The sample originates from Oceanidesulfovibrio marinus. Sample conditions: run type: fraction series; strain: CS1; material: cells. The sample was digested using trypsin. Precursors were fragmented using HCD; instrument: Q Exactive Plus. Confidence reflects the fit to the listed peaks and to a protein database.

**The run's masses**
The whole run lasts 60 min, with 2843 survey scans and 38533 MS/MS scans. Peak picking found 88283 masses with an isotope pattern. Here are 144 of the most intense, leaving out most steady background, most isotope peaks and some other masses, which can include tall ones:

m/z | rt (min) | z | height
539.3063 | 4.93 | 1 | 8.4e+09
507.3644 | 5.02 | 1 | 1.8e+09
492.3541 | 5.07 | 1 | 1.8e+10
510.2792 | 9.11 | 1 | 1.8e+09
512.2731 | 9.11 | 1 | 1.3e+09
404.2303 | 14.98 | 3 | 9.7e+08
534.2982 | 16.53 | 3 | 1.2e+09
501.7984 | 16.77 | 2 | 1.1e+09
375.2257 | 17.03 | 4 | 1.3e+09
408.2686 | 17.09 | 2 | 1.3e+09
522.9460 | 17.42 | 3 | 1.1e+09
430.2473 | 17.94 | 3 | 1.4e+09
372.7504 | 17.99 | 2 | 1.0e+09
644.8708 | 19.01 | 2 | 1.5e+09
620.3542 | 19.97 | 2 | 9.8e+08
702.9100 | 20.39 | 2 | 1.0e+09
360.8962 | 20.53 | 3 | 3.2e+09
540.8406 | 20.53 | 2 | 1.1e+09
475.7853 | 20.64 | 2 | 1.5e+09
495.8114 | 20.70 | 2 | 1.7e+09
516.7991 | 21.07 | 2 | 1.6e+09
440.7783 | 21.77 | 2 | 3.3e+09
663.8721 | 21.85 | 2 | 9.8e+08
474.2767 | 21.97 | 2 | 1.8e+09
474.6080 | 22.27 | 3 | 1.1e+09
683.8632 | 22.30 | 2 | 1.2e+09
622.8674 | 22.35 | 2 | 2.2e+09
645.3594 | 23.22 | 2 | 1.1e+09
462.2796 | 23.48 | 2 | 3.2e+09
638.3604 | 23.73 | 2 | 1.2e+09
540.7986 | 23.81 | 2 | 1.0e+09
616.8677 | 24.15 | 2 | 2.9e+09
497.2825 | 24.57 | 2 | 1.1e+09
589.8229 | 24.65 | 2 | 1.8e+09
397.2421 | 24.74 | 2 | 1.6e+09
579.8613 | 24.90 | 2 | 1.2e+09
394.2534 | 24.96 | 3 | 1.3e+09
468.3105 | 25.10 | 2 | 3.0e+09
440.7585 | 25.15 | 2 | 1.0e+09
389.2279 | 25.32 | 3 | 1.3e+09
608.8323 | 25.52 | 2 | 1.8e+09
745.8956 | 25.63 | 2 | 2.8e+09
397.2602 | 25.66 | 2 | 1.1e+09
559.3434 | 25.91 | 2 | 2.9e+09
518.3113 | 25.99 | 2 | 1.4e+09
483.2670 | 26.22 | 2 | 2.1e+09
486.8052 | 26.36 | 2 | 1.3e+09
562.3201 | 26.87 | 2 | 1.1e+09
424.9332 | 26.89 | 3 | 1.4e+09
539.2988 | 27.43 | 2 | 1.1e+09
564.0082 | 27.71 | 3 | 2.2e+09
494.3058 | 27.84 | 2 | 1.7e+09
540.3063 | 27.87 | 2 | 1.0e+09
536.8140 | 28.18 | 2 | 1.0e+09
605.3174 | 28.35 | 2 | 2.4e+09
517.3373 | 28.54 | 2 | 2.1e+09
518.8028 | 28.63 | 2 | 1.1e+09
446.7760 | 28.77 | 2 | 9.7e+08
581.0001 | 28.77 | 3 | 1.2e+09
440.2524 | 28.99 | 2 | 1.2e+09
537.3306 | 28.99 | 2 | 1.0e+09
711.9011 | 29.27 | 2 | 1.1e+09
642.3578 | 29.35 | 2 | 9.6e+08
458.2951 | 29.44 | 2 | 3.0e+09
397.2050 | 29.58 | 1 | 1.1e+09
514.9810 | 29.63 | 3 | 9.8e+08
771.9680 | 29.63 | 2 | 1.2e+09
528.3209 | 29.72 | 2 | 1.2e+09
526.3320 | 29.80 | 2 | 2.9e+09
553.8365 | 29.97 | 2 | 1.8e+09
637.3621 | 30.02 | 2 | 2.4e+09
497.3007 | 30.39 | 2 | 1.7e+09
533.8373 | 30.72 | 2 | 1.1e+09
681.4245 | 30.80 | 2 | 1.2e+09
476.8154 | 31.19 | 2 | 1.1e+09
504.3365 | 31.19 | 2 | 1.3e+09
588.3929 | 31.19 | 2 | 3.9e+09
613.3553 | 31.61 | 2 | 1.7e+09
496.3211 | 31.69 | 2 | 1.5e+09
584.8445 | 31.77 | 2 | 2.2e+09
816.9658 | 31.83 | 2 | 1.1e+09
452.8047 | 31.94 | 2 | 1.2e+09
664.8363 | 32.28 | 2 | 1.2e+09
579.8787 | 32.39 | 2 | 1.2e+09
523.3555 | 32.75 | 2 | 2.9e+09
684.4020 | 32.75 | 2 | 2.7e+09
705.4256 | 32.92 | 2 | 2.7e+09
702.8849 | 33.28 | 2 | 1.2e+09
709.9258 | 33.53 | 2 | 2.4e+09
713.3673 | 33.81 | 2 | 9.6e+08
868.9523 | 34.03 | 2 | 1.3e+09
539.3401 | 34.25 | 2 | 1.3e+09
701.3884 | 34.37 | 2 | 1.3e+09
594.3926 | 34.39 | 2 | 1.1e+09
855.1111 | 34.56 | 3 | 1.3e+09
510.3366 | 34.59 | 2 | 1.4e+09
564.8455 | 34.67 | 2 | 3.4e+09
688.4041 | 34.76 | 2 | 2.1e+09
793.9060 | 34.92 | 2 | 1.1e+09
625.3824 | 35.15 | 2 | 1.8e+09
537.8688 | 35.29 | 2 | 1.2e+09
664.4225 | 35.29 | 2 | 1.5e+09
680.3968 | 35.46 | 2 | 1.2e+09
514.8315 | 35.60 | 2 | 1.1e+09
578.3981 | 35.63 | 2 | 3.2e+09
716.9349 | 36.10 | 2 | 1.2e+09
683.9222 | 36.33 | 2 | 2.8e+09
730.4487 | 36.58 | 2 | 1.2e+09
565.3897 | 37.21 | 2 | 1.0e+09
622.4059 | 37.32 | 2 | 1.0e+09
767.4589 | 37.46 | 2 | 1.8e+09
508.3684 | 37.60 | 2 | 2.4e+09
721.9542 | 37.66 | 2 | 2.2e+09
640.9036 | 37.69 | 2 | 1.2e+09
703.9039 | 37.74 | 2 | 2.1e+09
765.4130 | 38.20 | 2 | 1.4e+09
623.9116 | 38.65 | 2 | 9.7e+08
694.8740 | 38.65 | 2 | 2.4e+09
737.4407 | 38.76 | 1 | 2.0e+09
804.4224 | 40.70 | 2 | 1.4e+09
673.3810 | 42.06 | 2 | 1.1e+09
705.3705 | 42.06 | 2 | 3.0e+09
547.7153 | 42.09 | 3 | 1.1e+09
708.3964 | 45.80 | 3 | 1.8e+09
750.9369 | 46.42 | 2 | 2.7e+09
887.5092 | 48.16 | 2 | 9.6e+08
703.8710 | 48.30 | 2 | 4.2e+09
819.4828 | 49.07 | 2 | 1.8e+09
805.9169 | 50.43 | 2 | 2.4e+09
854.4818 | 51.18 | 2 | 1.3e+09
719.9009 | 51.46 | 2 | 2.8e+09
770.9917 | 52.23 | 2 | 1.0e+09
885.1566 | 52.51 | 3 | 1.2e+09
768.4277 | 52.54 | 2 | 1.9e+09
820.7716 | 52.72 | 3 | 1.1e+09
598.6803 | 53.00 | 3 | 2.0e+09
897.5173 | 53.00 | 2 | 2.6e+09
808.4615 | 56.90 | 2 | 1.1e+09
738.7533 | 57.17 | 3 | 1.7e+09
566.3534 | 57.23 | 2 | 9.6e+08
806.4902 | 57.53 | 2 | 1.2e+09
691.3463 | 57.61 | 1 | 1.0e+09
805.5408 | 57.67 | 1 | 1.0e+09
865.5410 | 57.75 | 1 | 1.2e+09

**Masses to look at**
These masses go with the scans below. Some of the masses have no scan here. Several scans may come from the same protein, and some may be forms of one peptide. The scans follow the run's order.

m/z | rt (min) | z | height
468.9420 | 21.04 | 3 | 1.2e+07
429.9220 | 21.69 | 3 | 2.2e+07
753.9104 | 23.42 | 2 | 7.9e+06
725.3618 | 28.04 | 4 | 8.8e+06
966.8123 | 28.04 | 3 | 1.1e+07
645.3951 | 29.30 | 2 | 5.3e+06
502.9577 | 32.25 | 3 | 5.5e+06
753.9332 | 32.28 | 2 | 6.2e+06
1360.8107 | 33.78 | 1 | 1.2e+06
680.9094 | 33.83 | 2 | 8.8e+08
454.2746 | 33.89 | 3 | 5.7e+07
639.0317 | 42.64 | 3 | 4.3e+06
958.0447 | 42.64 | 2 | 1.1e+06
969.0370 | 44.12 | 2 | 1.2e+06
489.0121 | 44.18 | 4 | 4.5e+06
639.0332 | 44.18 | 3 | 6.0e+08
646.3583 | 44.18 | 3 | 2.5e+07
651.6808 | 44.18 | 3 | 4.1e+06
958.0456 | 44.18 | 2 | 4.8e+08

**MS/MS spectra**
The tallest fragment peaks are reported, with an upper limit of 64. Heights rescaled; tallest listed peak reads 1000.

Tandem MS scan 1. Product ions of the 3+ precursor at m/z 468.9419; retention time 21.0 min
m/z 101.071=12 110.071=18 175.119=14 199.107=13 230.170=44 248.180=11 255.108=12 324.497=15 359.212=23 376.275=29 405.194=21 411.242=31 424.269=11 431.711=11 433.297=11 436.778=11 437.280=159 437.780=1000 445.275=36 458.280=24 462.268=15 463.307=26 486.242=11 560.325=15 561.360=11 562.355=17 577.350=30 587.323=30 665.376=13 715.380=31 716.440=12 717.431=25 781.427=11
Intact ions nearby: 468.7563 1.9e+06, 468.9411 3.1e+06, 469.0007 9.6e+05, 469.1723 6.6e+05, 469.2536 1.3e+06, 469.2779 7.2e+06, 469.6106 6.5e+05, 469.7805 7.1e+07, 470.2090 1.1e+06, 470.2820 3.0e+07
Fragment assignments: 376.275 [y1], 463.307 [y2], 577.350 [y3], 359.212 [b1], 458.280 [b2], 587.323 [b3], 715.380 [b4], 560.325 [y3-NH3], 101.071 [imm Q], 230.170 [tag ion]
Leading candidate: (tmt)-EVEQLNSK(tmt)
Est. probability: 0.90

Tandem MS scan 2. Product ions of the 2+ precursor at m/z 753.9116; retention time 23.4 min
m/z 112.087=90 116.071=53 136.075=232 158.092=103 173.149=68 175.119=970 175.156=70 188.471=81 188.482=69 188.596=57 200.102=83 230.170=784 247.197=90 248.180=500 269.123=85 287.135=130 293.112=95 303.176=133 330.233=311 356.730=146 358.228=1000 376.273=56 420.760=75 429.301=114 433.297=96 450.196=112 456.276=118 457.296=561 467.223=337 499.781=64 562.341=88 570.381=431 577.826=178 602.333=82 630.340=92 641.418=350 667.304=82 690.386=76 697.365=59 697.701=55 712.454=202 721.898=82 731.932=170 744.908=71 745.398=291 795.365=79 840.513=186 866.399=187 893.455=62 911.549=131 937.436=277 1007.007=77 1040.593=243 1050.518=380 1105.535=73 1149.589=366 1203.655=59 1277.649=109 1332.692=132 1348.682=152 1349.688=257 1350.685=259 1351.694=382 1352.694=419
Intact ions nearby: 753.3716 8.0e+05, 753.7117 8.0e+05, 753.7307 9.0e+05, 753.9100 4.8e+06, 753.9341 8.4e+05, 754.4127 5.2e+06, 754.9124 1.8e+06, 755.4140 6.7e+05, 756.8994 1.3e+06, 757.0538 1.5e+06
Fragment assignments: 175.119 [y1], 467.223 [y3], 667.304 [y5], 795.365 [y6], 866.399 [y7], 937.436 [y8], 1050.518 [y9], 1149.589 [y10], 358.228 [b1], 457.296 [b2], 570.381 [b3], 641.418 [b4], 712.454 [b5], 840.513 [b6], 911.549 [b7], 1040.593 [b8], 1203.655 [b9], 1332.692 [b10], 158.092 [y1-NH3], 287.135 [y2-NH3], 450.196 [y3-NH3], 330.233 [a1], 429.301 [a2], 744.908 [parent-H2O++], 745.398 [parent-NH3++], 200.102 [int AQ], 293.112 [int EY], 112.087 [imm R-NH3], 136.075 [imm Y], 230.170 [tag ion]
Leading candidate: (tmt)-QVLAAQAEYER
Est. probability: 0.99

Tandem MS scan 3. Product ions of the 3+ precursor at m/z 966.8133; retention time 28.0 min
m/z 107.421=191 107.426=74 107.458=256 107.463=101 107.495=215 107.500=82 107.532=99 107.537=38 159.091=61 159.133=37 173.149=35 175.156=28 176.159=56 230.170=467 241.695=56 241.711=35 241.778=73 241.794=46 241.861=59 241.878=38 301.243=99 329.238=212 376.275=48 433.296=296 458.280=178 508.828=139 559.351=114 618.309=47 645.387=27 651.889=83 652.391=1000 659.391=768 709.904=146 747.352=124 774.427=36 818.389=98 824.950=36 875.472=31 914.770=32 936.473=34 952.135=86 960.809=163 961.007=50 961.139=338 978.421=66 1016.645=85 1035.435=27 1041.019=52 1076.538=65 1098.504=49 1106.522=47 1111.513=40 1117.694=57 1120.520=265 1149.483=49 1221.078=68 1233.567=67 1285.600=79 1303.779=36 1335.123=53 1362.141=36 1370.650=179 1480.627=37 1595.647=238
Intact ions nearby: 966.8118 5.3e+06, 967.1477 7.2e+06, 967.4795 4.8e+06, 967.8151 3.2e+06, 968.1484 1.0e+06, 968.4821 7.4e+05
Fragment assignments: 376.275 [y1], 433.296 [y2], 659.391 [y4], 1016.645 [y5], 508.828 [y5++], 1117.694 [y6], 559.351 [y6++], 1303.779 [y7], 652.391 [y7++], 709.904 [y8++], 774.427 [y9++], 824.950 [y10++], 875.472 [y11++], 961.007 [y13++], 1041.019 [y14++], 1076.538 [y15++], 1221.078 [y17++], 1285.600 [y18++], 329.238 [b1], 458.280 [b2], 618.309 [b3], 747.352 [b4], 818.389 [b5], 978.421 [b6], 1035.435 [b7], 1149.483 [b8], 1480.627 [b11], 1595.647 [b12], 1120.520 [b15++], 1233.567 [b17++], 1111.513 [b15-H2O++], 301.243 [a1], 960.809 [parent-H2O+++], 961.139 [parent-NH3+++], 645.387 [int WTK(tmt)], 159.091 [imm W], 230.170 [tag ion]
Leading candidate: (tmt)-VEC(cam)EAC(cam)GNTTEDWTK(tmt)PEGK(tmt)
Est. probability: 0.99

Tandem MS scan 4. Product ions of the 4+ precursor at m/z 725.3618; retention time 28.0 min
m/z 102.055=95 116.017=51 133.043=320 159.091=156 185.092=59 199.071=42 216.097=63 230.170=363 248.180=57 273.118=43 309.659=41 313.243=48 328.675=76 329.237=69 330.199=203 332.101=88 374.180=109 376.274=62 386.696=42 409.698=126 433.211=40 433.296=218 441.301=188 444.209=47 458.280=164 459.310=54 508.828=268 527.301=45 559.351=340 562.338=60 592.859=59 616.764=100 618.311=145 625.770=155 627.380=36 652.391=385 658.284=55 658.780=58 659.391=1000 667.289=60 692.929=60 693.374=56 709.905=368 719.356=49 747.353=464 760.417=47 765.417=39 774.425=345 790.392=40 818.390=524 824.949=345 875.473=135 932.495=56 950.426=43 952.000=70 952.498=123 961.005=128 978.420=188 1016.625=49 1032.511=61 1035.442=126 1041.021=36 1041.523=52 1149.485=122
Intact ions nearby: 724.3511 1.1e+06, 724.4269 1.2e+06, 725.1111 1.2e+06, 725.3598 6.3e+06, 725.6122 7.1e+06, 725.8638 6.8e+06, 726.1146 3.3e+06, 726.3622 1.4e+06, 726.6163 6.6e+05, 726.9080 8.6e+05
Same neutral mass as scan 3, in a different charge state and at about the same time. Shared peaks include that scan's y6++, y7++, y8++, y9++, y10++, y11++, y13++ and y14++.
Fragment assignments: 376.274 [y1], 433.296 [y2], 562.338 [y3], 659.391 [y4], 330.199 [y4++], 508.828 [y5++], 559.351 [y6++], 652.391 [y7++], 709.905 [y8++], 774.425 [y9++], 824.949 [y10++], 875.473 [y11++], 932.495 [y12++], 961.005 [y13++], 1041.021 [y14++], 329.237 [b1], 458.280 [b2], 618.311 [b3], 747.353 [b4], 818.390 [b5], 978.420 [b6], 1035.442 [b7], 1149.485 [b8], 765.417 [y9-H2O++], 952.000 [y13-H2O++], 952.498 [y13-NH3++], 1032.511 [y14-NH3++], 719.356 [a4], 790.392 [a5], 950.426 [a6], 216.097 [int NT], 273.118 [int GNT], 332.101 [int C(cam)GN], 441.301 [int TK(tmt)-H2O], 459.310 [int TK(tmt)], 760.417 [int DWTK(tmt)], 102.055 [imm E], 133.043 [imm C(cam)], 159.091 [imm W], 230.170 [tag ion], 1041.523 [y14++ M+1]
Leading candidate: (tmt)-VEC(cam)EAC(cam)GNTTEDWTK(tmt)PEGK(tmt)
Est. probability: 0.99

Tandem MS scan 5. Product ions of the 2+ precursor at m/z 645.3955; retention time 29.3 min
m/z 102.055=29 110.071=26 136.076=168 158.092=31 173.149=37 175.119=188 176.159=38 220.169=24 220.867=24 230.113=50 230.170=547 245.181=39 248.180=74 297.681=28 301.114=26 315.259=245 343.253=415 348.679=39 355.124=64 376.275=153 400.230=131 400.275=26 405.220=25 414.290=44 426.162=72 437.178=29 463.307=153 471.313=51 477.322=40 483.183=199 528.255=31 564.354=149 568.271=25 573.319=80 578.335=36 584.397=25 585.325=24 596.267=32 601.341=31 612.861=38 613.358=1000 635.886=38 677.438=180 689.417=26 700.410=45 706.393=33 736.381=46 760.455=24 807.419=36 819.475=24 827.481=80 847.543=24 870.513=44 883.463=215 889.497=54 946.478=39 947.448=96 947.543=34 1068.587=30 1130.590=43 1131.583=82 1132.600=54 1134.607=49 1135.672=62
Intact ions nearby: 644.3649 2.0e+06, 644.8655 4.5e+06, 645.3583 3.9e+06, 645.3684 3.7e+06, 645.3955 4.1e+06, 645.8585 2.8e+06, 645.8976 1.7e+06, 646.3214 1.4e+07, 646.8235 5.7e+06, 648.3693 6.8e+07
Fragment assignments: 376.275 [y1], 463.307 [y2], 578.335 [y3], 706.393 [y4], 819.475 [y5], 947.543 [y7], 343.253 [b1], 400.275 [b2], 471.313 [b3], 584.397 [b4], 827.481 [b6], 315.259 [a1], 230.170 [tag ion]
Leading candidate: (tmt)-LGALQDSK(tmt)
Est. probability: 0.99

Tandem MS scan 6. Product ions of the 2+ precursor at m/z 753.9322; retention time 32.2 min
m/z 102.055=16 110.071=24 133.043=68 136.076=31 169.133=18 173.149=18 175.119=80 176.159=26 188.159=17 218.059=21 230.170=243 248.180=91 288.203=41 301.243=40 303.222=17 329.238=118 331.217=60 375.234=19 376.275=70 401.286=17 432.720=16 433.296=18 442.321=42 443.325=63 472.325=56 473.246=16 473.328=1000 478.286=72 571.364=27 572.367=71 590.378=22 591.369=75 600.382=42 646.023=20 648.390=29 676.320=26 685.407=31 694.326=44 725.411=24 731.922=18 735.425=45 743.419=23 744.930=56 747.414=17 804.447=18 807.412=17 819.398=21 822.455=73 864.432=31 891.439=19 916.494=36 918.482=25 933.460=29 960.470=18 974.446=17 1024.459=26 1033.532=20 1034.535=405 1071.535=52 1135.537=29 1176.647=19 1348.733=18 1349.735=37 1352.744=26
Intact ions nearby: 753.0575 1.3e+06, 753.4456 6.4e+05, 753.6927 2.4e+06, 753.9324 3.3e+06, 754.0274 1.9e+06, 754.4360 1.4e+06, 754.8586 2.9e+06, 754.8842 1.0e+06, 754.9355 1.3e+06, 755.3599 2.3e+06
Fragment assignments: 376.275 [y1], 473.328 [y2], 685.407 [y4], 916.494 [y7], 1176.647 [y9], 331.217 [b1], 478.286 [b2], 591.369 [b3], 648.390 [b4], 735.425 [b5], 822.455 [b6], 1034.535 [b8], 804.447 [b6-H2O], 303.222 [a1], 744.930 [parent-H2O++], 230.170 [tag ion]
Leading candidate: (tmt)-TFLGSSPDPK(tmt)
Est. probability: 0.99

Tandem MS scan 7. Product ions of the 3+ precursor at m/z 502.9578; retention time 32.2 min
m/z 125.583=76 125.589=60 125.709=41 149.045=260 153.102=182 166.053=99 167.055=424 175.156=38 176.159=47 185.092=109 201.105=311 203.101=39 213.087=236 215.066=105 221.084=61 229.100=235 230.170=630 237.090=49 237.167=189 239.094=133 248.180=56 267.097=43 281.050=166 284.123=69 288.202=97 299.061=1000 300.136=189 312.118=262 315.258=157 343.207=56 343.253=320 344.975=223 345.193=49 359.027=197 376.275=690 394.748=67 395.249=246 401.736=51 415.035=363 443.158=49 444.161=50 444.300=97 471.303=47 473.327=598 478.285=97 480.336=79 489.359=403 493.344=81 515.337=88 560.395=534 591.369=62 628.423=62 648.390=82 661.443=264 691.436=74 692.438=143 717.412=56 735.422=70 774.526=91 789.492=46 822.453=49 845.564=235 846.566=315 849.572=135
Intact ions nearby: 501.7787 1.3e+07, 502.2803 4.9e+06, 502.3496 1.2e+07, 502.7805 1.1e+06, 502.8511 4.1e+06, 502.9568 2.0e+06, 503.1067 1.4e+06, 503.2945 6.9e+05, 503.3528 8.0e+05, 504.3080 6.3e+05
The same neutral mass as scan 6, at another charge and at about the same time. Recurring here: scan 6's b2, b3, b4, b5, b6, y1 and y2.
Fragment assignments: 376.275 [y1], 473.327 [y2], 237.167 [y2++], 343.207 [y4++], 478.285 [b2], 591.369 [b3], 648.390 [b4], 735.422 [b5], 822.453 [b6], 717.412 [b5-H2O], 230.170 [tag ion]
Leading candidate: (tmt)-TFLGSSPDPK(tmt)
Est. probability: 0.99

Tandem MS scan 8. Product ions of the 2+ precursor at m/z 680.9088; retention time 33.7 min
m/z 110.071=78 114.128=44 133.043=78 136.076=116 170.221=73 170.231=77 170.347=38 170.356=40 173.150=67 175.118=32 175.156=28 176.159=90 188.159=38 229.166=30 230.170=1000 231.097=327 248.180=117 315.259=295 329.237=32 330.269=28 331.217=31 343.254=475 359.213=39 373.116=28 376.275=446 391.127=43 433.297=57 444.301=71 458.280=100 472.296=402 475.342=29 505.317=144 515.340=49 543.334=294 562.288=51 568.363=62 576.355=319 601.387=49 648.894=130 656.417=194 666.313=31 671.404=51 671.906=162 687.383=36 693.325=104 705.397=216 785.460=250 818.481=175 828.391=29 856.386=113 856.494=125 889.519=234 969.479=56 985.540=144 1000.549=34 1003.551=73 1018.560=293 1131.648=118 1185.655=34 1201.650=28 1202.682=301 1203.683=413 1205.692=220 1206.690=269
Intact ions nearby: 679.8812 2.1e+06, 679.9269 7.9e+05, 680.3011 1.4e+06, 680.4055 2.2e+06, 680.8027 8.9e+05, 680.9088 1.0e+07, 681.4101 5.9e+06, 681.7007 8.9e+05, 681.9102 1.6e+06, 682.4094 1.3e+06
Fragment assignments: 376.275 [y1], 505.317 [y2], 576.355 [y3], 705.397 [y4], 818.481 [y5], 889.519 [y6], 1018.560 [y7], 343.254 [b1], 472.296 [b2], 543.334 [b3], 656.417 [b4], 785.460 [b5], 856.494 [b6], 985.540 [b7], 687.383 [y4-H2O], 1000.549 [y7-H2O], 315.259 [a1], 444.301 [a2], 515.340 [a3], 671.906 [parent-H2O++], 230.170 [tag ion]
Leading candidate: (tmt)-IEALEAEK(tmt)
Est. probability: 0.99

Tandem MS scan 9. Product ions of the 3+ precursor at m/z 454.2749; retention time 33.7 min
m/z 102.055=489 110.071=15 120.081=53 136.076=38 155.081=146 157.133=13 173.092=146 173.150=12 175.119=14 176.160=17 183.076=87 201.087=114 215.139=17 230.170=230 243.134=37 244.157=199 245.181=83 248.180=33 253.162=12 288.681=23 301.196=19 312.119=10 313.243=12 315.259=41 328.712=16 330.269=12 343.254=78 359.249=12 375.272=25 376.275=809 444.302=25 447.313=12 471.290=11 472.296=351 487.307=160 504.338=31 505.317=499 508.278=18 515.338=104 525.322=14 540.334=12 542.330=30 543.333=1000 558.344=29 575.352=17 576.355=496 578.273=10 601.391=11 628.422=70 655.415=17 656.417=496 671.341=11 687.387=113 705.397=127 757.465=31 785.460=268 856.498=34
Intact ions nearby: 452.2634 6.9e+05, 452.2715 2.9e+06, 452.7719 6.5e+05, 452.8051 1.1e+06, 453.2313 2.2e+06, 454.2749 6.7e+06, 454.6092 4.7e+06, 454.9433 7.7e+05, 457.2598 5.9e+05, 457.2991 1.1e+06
The same neutral mass as scan 8, at another charge and at about the same time. Recurring here: that scan's b3, b4, b5, b6, y1, y2, y3 and y4.
Fragment assignments: 376.275 [y1], 505.317 [y2], 253.162 [y2++], 576.355 [y3], 288.681 [y3++], 705.397 [y4], 343.254 [b1], 472.296 [b2], 543.333 [b3], 656.417 [b4], 785.460 [b5], 856.498 [b6], 359.249 [y1-NH3], 487.307 [y2-H2O], 244.157 [y2-H2O++], 558.344 [y3-H2O], 687.387 [y4-H2O], 525.322 [b3-H2O], 315.259 [a1], 444.302 [a2], 515.338 [a3], 628.422 [a4], 757.465 [a5], 173.092 [int EA-CO], 183.076 [int EA-H2O], 201.087 [int EA], 215.139 [int LE-CO], 243.134 [int LE], 102.055 [imm E], 230.170 [tag ion]
Leading candidate: (tmt)-IEALEAEK(tmt)
Est. probability: 0.99

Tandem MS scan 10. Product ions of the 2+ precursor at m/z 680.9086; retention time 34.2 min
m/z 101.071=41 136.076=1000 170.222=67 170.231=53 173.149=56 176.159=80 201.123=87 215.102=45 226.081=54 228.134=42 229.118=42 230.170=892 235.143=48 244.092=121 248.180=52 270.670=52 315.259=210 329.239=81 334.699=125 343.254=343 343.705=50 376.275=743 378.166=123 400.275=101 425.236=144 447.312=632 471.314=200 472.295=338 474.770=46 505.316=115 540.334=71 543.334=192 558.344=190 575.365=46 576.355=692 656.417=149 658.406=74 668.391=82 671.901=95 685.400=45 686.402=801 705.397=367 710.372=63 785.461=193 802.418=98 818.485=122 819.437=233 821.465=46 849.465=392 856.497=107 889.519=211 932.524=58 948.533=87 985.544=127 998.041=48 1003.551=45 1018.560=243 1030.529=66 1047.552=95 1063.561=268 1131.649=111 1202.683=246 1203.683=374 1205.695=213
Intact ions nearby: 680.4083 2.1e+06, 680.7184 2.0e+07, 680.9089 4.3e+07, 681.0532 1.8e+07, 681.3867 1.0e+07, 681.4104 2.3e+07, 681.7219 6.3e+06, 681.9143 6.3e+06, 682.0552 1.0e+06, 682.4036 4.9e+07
The same neutral mass as scan 9, in a different charge state and at about the same time. Shared peaks include scan 9's b3, b4, b5, b6, y1, y2, y3 and y4.
Fragment assignments: 376.275 [y1], 505.316 [y2], 576.355 [y3], 705.397 [y4], 818.485 [y5], 889.519 [y6], 1018.560 [y7], 343.254 [b1], 472.295 [b2], 543.334 [b3], 656.417 [b4], 785.461 [b5], 856.497 [b6], 985.544 [b7], 558.344 [y3-H2O], 315.259 [a1], 671.901 [parent-H2O++], 230.170 [tag ion]
Leading candidate: (tmt)-IEALEAEK(tmt)
Est. probability: 0.99

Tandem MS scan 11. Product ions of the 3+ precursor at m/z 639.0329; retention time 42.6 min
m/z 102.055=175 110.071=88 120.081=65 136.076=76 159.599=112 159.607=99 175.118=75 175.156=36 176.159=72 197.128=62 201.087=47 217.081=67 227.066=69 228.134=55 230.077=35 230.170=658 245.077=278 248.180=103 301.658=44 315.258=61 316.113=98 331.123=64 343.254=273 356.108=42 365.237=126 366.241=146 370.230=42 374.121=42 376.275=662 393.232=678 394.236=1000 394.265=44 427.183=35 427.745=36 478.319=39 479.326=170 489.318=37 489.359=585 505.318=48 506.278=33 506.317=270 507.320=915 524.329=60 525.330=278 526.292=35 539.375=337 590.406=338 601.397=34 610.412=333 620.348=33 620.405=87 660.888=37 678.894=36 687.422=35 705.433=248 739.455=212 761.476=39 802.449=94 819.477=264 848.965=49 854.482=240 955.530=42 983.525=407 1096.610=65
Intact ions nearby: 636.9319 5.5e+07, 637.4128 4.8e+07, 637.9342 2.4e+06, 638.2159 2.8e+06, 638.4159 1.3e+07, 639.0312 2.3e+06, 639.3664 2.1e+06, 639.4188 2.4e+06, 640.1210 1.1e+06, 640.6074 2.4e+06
Fragment assignments: 376.275 [y1], 489.359 [y2], 590.406 [y3], 705.433 [y4], 819.477 [y5], 343.254 [b1], 539.375 [b3], 610.412 [b4], 739.455 [b5], 854.482 [b6], 983.525 [b7], 1096.610 [b8], 687.422 [y4-H2O], 802.449 [y5-NH3], 315.258 [a1], 955.530 [a7], 316.113 [int AED], 331.123 [int NDT], 356.108 [int EDE-H2O], 374.121 [int EDE], 102.055 [imm E], 230.170 [tag ion]
Leading candidate: (tmt)-LPVAEDELNDTIK(tmt)
Est. probability: 0.99

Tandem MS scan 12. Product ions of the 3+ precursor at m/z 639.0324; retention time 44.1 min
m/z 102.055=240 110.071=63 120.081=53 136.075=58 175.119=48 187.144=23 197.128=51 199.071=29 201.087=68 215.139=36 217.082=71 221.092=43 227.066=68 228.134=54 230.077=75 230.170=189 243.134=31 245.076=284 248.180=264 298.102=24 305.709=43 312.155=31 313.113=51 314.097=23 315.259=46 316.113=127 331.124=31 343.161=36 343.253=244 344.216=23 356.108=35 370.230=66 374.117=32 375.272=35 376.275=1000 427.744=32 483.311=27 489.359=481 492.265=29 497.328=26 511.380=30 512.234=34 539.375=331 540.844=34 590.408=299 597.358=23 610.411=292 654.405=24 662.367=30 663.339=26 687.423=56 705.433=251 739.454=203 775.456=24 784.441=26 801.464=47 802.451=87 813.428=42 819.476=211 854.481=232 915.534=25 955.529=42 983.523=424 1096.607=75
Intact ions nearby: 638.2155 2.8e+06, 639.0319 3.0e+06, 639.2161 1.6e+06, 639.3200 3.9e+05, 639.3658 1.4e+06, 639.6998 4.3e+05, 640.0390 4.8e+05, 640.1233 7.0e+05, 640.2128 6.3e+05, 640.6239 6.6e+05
The same precursor as scan 11. Shared peaks include scan 11's b6, b7, b8, y1, y2, y3, y4 and y5.
Fragment assignments: 376.275 [y1], 489.359 [y2], 590.408 [y3], 705.433 [y4], 819.476 [y5], 343.253 [b1], 539.375 [b3], 610.411 [b4], 739.454 [b5], 854.481 [b6], 983.523 [b7], 1096.607 [b8], 687.423 [y4-H2O], 344.216 [y4-H2O++], 801.464 [y5-H2O], 802.451 [y5-NH3], 915.534 [y6-NH3], 315.259 [a1], 511.380 [a3], 955.529 [a7], 187.144 [int TI-CO], 197.128 [int PV], 199.071 [int DT-H2O], 201.087 [int AE], 215.139 [int TI], 217.082 [int DT], 227.066 [int ED-H2O], 228.134 [int LN], 230.077 [int ND], 243.134 [int EL], 245.076 [int ED], 298.102 [int AED-H2O], 313.113 [int NDT-H2O], 316.113 [int AED], 331.124 [int NDT], 343.161 [int LND], 356.108 [int EDE-H2O], 374.117 [int EDE], 512.234 [int PVAED], 102.055 [imm E], 230.170 [tag ion]
Leading candidate: (tmt)-LPVAEDELNDTIK(tmt)
Est. probability: 0.99

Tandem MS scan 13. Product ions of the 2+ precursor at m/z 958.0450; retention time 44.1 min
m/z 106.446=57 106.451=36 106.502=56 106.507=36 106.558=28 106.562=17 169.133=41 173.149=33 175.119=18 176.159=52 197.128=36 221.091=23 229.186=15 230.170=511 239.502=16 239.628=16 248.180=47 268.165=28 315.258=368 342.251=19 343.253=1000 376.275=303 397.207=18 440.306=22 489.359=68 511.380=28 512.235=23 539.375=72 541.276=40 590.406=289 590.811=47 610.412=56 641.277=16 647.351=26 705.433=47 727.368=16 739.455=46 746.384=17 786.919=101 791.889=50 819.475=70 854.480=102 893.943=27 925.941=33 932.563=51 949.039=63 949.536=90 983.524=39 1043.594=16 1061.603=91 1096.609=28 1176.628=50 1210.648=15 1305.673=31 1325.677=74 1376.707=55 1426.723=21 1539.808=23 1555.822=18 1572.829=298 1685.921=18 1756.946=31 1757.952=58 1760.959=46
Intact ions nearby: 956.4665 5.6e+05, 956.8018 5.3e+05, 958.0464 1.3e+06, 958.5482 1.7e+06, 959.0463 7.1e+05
The same neutral mass as scan 12, at another charge and at about the same time. Shared peaks include scan 12's b6, b7, b8, y1, y2, y3, y4 and y5.
Fragment assignments: 376.275 [y1], 489.359 [y2], 590.406 [y3], 705.433 [y4], 819.475 [y5], 932.563 [y6], 1061.603 [y7], 1176.628 [y8], 1305.673 [y9], 1376.707 [y10], 1572.829 [y12], 786.919 [y12++], 343.253 [b1], 440.306 [b2], 539.375 [b3], 610.412 [b4], 739.455 [b5], 854.480 [b6], 983.524 [b7], 1096.609 [b8], 1210.648 [b9], 1325.677 [b10], 1426.723 [b11], 1539.808 [b12], 1043.594 [y7-H2O], 315.258 [a1], 511.380 [a3], 949.039 [parent-H2O++], 949.536 [parent-NH3++], 169.133 [int PV-CO], 197.128 [int PV], 268.165 [int PVA], 397.207 [int PVAE], 512.235 [int PVAED], 641.277 [int PVAEDE], 230.170 [tag ion]
Leading candidate: (tmt)-LPVAEDELNDTIK(tmt)
Est. probability: 0.99

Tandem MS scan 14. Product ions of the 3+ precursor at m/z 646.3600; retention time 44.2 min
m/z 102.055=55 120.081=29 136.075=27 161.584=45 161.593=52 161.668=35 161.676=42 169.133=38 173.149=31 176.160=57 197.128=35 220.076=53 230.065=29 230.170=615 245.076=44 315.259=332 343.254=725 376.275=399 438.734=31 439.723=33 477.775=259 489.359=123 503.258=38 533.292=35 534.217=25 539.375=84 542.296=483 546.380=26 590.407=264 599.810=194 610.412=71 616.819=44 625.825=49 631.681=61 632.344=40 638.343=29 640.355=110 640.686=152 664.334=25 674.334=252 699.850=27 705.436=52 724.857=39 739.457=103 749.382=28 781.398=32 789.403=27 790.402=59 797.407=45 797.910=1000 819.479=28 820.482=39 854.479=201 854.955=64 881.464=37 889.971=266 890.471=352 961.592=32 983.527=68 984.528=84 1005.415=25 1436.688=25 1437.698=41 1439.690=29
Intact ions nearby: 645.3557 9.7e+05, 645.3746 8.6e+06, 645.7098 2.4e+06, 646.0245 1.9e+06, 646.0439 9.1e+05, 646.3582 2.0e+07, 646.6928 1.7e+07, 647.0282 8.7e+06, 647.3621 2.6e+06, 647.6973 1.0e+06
Fragment assignments: no ion series assigned
Leading candidate: no confident match

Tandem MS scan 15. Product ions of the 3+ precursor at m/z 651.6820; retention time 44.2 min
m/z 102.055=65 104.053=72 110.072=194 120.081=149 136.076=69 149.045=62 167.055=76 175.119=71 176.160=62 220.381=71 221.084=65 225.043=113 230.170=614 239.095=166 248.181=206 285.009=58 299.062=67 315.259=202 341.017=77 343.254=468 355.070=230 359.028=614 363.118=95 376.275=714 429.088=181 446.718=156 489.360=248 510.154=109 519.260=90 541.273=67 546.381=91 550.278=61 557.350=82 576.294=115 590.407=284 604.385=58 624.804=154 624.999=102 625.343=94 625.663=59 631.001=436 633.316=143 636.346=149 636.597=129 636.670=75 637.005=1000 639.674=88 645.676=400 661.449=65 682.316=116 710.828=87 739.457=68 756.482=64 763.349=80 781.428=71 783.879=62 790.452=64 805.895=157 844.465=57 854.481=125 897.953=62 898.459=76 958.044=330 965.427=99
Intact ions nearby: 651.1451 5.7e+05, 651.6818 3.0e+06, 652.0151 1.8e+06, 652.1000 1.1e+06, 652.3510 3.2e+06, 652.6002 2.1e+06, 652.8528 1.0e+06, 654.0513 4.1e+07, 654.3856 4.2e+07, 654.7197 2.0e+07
Relative to scan 11, this peptide measures about 37.95 Da heavier. The peaks in common include scan 11's b1, b5, b6, y1, y2 and y3.
Fragment assignments: 376.275 [y1], 489.360 [y2], 590.407 [y3], 550.278 [y7++], 805.895 [y12++], 343.254 [b1], 739.457 [b5], 854.481 [b6], 541.273 [y7-H2O++], 315.259 [a1], 645.676 [parent-H2O+++], 510.154 [int DE(ca)LN], 102.055 [imm E], 230.170 [tag ion]
Leading candidate: (tmt)-LPVAEDELNDTIK(tmt), carrying a calcium ion in place of two protons (+37.947 Da) at an undetermined site
Est. probability: 0.90

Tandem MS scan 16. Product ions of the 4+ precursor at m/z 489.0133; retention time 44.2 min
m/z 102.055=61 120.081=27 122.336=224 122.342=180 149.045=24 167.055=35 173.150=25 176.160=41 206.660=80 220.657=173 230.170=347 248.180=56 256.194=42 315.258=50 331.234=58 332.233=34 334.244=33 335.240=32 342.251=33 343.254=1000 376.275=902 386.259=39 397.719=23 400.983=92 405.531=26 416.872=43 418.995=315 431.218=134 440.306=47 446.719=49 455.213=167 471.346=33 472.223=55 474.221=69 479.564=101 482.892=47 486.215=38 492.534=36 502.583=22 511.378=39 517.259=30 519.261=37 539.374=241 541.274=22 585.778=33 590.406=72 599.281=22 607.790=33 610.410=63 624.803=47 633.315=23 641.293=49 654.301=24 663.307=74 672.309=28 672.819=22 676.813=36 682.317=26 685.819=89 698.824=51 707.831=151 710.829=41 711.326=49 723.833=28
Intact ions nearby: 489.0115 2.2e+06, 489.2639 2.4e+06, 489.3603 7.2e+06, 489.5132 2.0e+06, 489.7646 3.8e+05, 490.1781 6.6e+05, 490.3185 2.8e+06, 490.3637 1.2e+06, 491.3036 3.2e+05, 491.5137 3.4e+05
Same neutral mass as scan 15, at another charge and at about the same time. Shared peaks include scan 15's b1, y1 and y3.
Fragment assignments: 376.275 [y1], 590.406 [y3], 607.790 [y8++], 672.309 [y9++], 707.831 [y10++], 343.254 [b1], 440.306 [b2], 539.374 [b3], 610.410 [b4], 471.346 [y2-H2O], 541.274 [y7-H2O++], 599.281 [y8-NH3++], 663.307 [y9-H2O++], 698.824 [y10-H2O++], 315.258 [a1], 511.378 [a3], 102.055 [imm E], 230.170 [tag ion]
Leading candidate: (tmt)-LPVAEDELNDTIK(tmt) with a calcium ion in place of two protons (+37.947 Da); the site is not settled
Est. probability: 0.90

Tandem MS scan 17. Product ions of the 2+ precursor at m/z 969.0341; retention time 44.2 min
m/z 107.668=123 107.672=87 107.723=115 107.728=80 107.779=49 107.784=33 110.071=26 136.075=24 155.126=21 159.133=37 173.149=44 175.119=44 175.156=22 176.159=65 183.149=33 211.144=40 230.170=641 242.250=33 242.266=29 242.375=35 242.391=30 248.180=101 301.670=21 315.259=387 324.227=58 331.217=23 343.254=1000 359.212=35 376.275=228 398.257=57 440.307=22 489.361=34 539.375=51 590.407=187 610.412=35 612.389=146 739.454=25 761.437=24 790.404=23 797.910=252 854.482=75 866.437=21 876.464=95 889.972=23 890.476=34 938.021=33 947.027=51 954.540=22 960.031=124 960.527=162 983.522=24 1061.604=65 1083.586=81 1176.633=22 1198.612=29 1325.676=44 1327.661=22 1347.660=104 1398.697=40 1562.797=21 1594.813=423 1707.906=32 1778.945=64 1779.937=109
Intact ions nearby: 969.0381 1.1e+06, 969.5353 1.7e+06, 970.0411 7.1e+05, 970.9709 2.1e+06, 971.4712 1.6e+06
Compared with scan 11, this peptide measures about 21.98 Da heavier. Recurring here: scan 11's b3, b4, b5, b6, b7, y1, y2 and y3.
Fragment assignments: 376.275 [y1], 489.361 [y2], 590.407 [y3], 954.540 [y6], 1083.586 [y7], 1198.612 [y8], 1327.661 [y9], 1398.697 [y10], 1594.813 [y12], 797.910 [y12++], 343.254 [b1], 440.307 [b2], 539.375 [b3], 610.412 [b4], 739.454 [b5], 854.482 [b6], 983.522 [b7], 1347.660 [b10], 315.259 [a1], 960.031 [parent-H2O++], 960.527 [parent-NH3++], 230.170 [tag ion]
Leading candidate: (tmt)-LPVAEDELNDTIK(tmt) with a sodium ion in place of a proton (+21.982 Da) (unlocalised)
Est. probability: 0.90

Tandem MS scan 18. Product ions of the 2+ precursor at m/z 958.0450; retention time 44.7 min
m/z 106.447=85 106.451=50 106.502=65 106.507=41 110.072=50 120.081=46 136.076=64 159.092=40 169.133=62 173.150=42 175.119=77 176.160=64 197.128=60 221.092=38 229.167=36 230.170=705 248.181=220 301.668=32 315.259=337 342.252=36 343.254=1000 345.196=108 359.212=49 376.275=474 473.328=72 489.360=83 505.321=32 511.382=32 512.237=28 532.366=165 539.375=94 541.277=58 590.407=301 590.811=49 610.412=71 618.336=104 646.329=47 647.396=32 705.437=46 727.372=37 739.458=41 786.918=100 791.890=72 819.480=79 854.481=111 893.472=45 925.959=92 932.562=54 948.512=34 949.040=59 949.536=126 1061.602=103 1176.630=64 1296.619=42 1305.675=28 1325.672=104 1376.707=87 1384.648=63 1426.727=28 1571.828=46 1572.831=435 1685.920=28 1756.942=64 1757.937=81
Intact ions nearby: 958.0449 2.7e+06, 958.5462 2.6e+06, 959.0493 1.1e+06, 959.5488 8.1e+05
The same precursor as scan 13. Recurring here: that scan's y5, y6, y7, y8, y9, y10, y12 and y12++.
Fragment assignments: 376.275 [y1], 489.360 [y2], 590.407 [y3], 705.437 [y4], 819.480 [y5], 932.562 [y6], 1061.602 [y7], 1176.630 [y8], 1305.675 [y9], 1376.707 [y10], 1572.831 [y12], 786.918 [y12++], 343.254 [b1], 539.375 [b3], 610.412 [b4], 739.458 [b5], 854.481 [b6], 1325.672 [b10], 1426.727 [b11], 315.259 [a1], 511.382 [a3], 949.040 [parent-H2O++], 949.536 [parent-NH3++], 169.133 [int PV-CO], 197.128 [int PV], 512.237 [int PVAED], 230.170 [tag ion]
Leading candidate: (tmt)-LPVAEDELNDTIK(tmt)
Est. probability: 0.99

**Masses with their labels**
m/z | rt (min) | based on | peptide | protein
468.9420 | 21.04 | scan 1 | (tmt)-EVEQLNSK(tmt) | Uncharacterized protein (A0ABX6NEY7)
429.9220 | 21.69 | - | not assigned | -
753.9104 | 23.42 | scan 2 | (tmt)-QVLAAQAEYER | DUF1311 domain-containing protein (A0ABX6NJU2)
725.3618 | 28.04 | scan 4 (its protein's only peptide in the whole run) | (tmt)-VEC(cam)EAC(cam)GNTTEDWTK(tmt)PEGK(tmt) | Uncharacterized protein (A0A6P1ZL79) (rests on one peptide)
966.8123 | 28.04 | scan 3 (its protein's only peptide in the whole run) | (tmt)-VEC(cam)EAC(cam)GNTTEDWTK(tmt)PEGK(tmt) | Uncharacterized protein (A0A6P1ZL79) (rests on one peptide)
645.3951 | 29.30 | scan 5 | (tmt)-LGALQDSK(tmt) | DUF1311 domain-containing protein (A0ABX6NJU2)
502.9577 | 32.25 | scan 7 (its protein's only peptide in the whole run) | (tmt)-TFLGSSPDPK(tmt) | Motility protein A (A0A6P1ZLR4) (rests on one peptide)
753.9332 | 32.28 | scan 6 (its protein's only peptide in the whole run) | (tmt)-TFLGSSPDPK(tmt) | Motility protein A (A0A6P1ZLR4) (rests on one peptide)
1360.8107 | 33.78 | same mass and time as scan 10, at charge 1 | (tmt)-IEALEAEK(tmt) | Uncharacterized protein (A0ABX6NEY7)
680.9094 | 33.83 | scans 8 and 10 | (tmt)-IEALEAEK(tmt) | Uncharacterized protein (A0ABX6NEY7)
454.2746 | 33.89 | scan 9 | (tmt)-IEALEAEK(tmt) | Uncharacterized protein (A0ABX6NEY7)
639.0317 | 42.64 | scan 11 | (tmt)-LPVAEDELNDTIK(tmt) | Uncharacterized protein (A0ABX6NEY7)
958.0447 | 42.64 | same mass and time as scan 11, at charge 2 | (tmt)-LPVAEDELNDTIK(tmt) | Uncharacterized protein (A0ABX6NEY7)
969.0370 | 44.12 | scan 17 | (tmt)-LPVAEDELNDTIK(tmt) and a sodium ion in place of a proton (+21.982 Da), position not fixed by the fragments | Uncharacterized protein (A0ABX6NEY7)
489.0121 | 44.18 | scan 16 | (tmt)-LPVAEDELNDTIK(tmt) with a calcium ion in place of two protons (+37.947 Da) (unlocalised) | Uncharacterized protein (A0ABX6NEY7)
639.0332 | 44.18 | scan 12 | (tmt)-LPVAEDELNDTIK(tmt) | Uncharacterized protein (A0ABX6NEY7)
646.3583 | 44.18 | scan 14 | not assigned | -
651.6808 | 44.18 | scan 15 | (tmt)-LPVAEDELNDTIK(tmt) plus a calcium ion in place of two protons (+37.947 Da), site not determined | Uncharacterized protein (A0ABX6NEY7)
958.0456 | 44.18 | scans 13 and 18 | (tmt)-LPVAEDELNDTIK(tmt) | Uncharacterized protein (A0ABX6NEY7)

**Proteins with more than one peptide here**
- Scans 1, 8, 9, 10, 11, 12, 13, 15, 16, 17 and 18: 3 peptides of Uncharacterized protein (E8L03_09630, A0ABX6NEY7). These scans cover residues 145-160 and 174-186 of its 247 residues.
- Scans 2 and 5: 2 peptides of DUF1311 domain-containing protein (E8L03_16810, A0ABX6NJU2). These scans cover residues 128-138 and 150-157 of its 157 residues.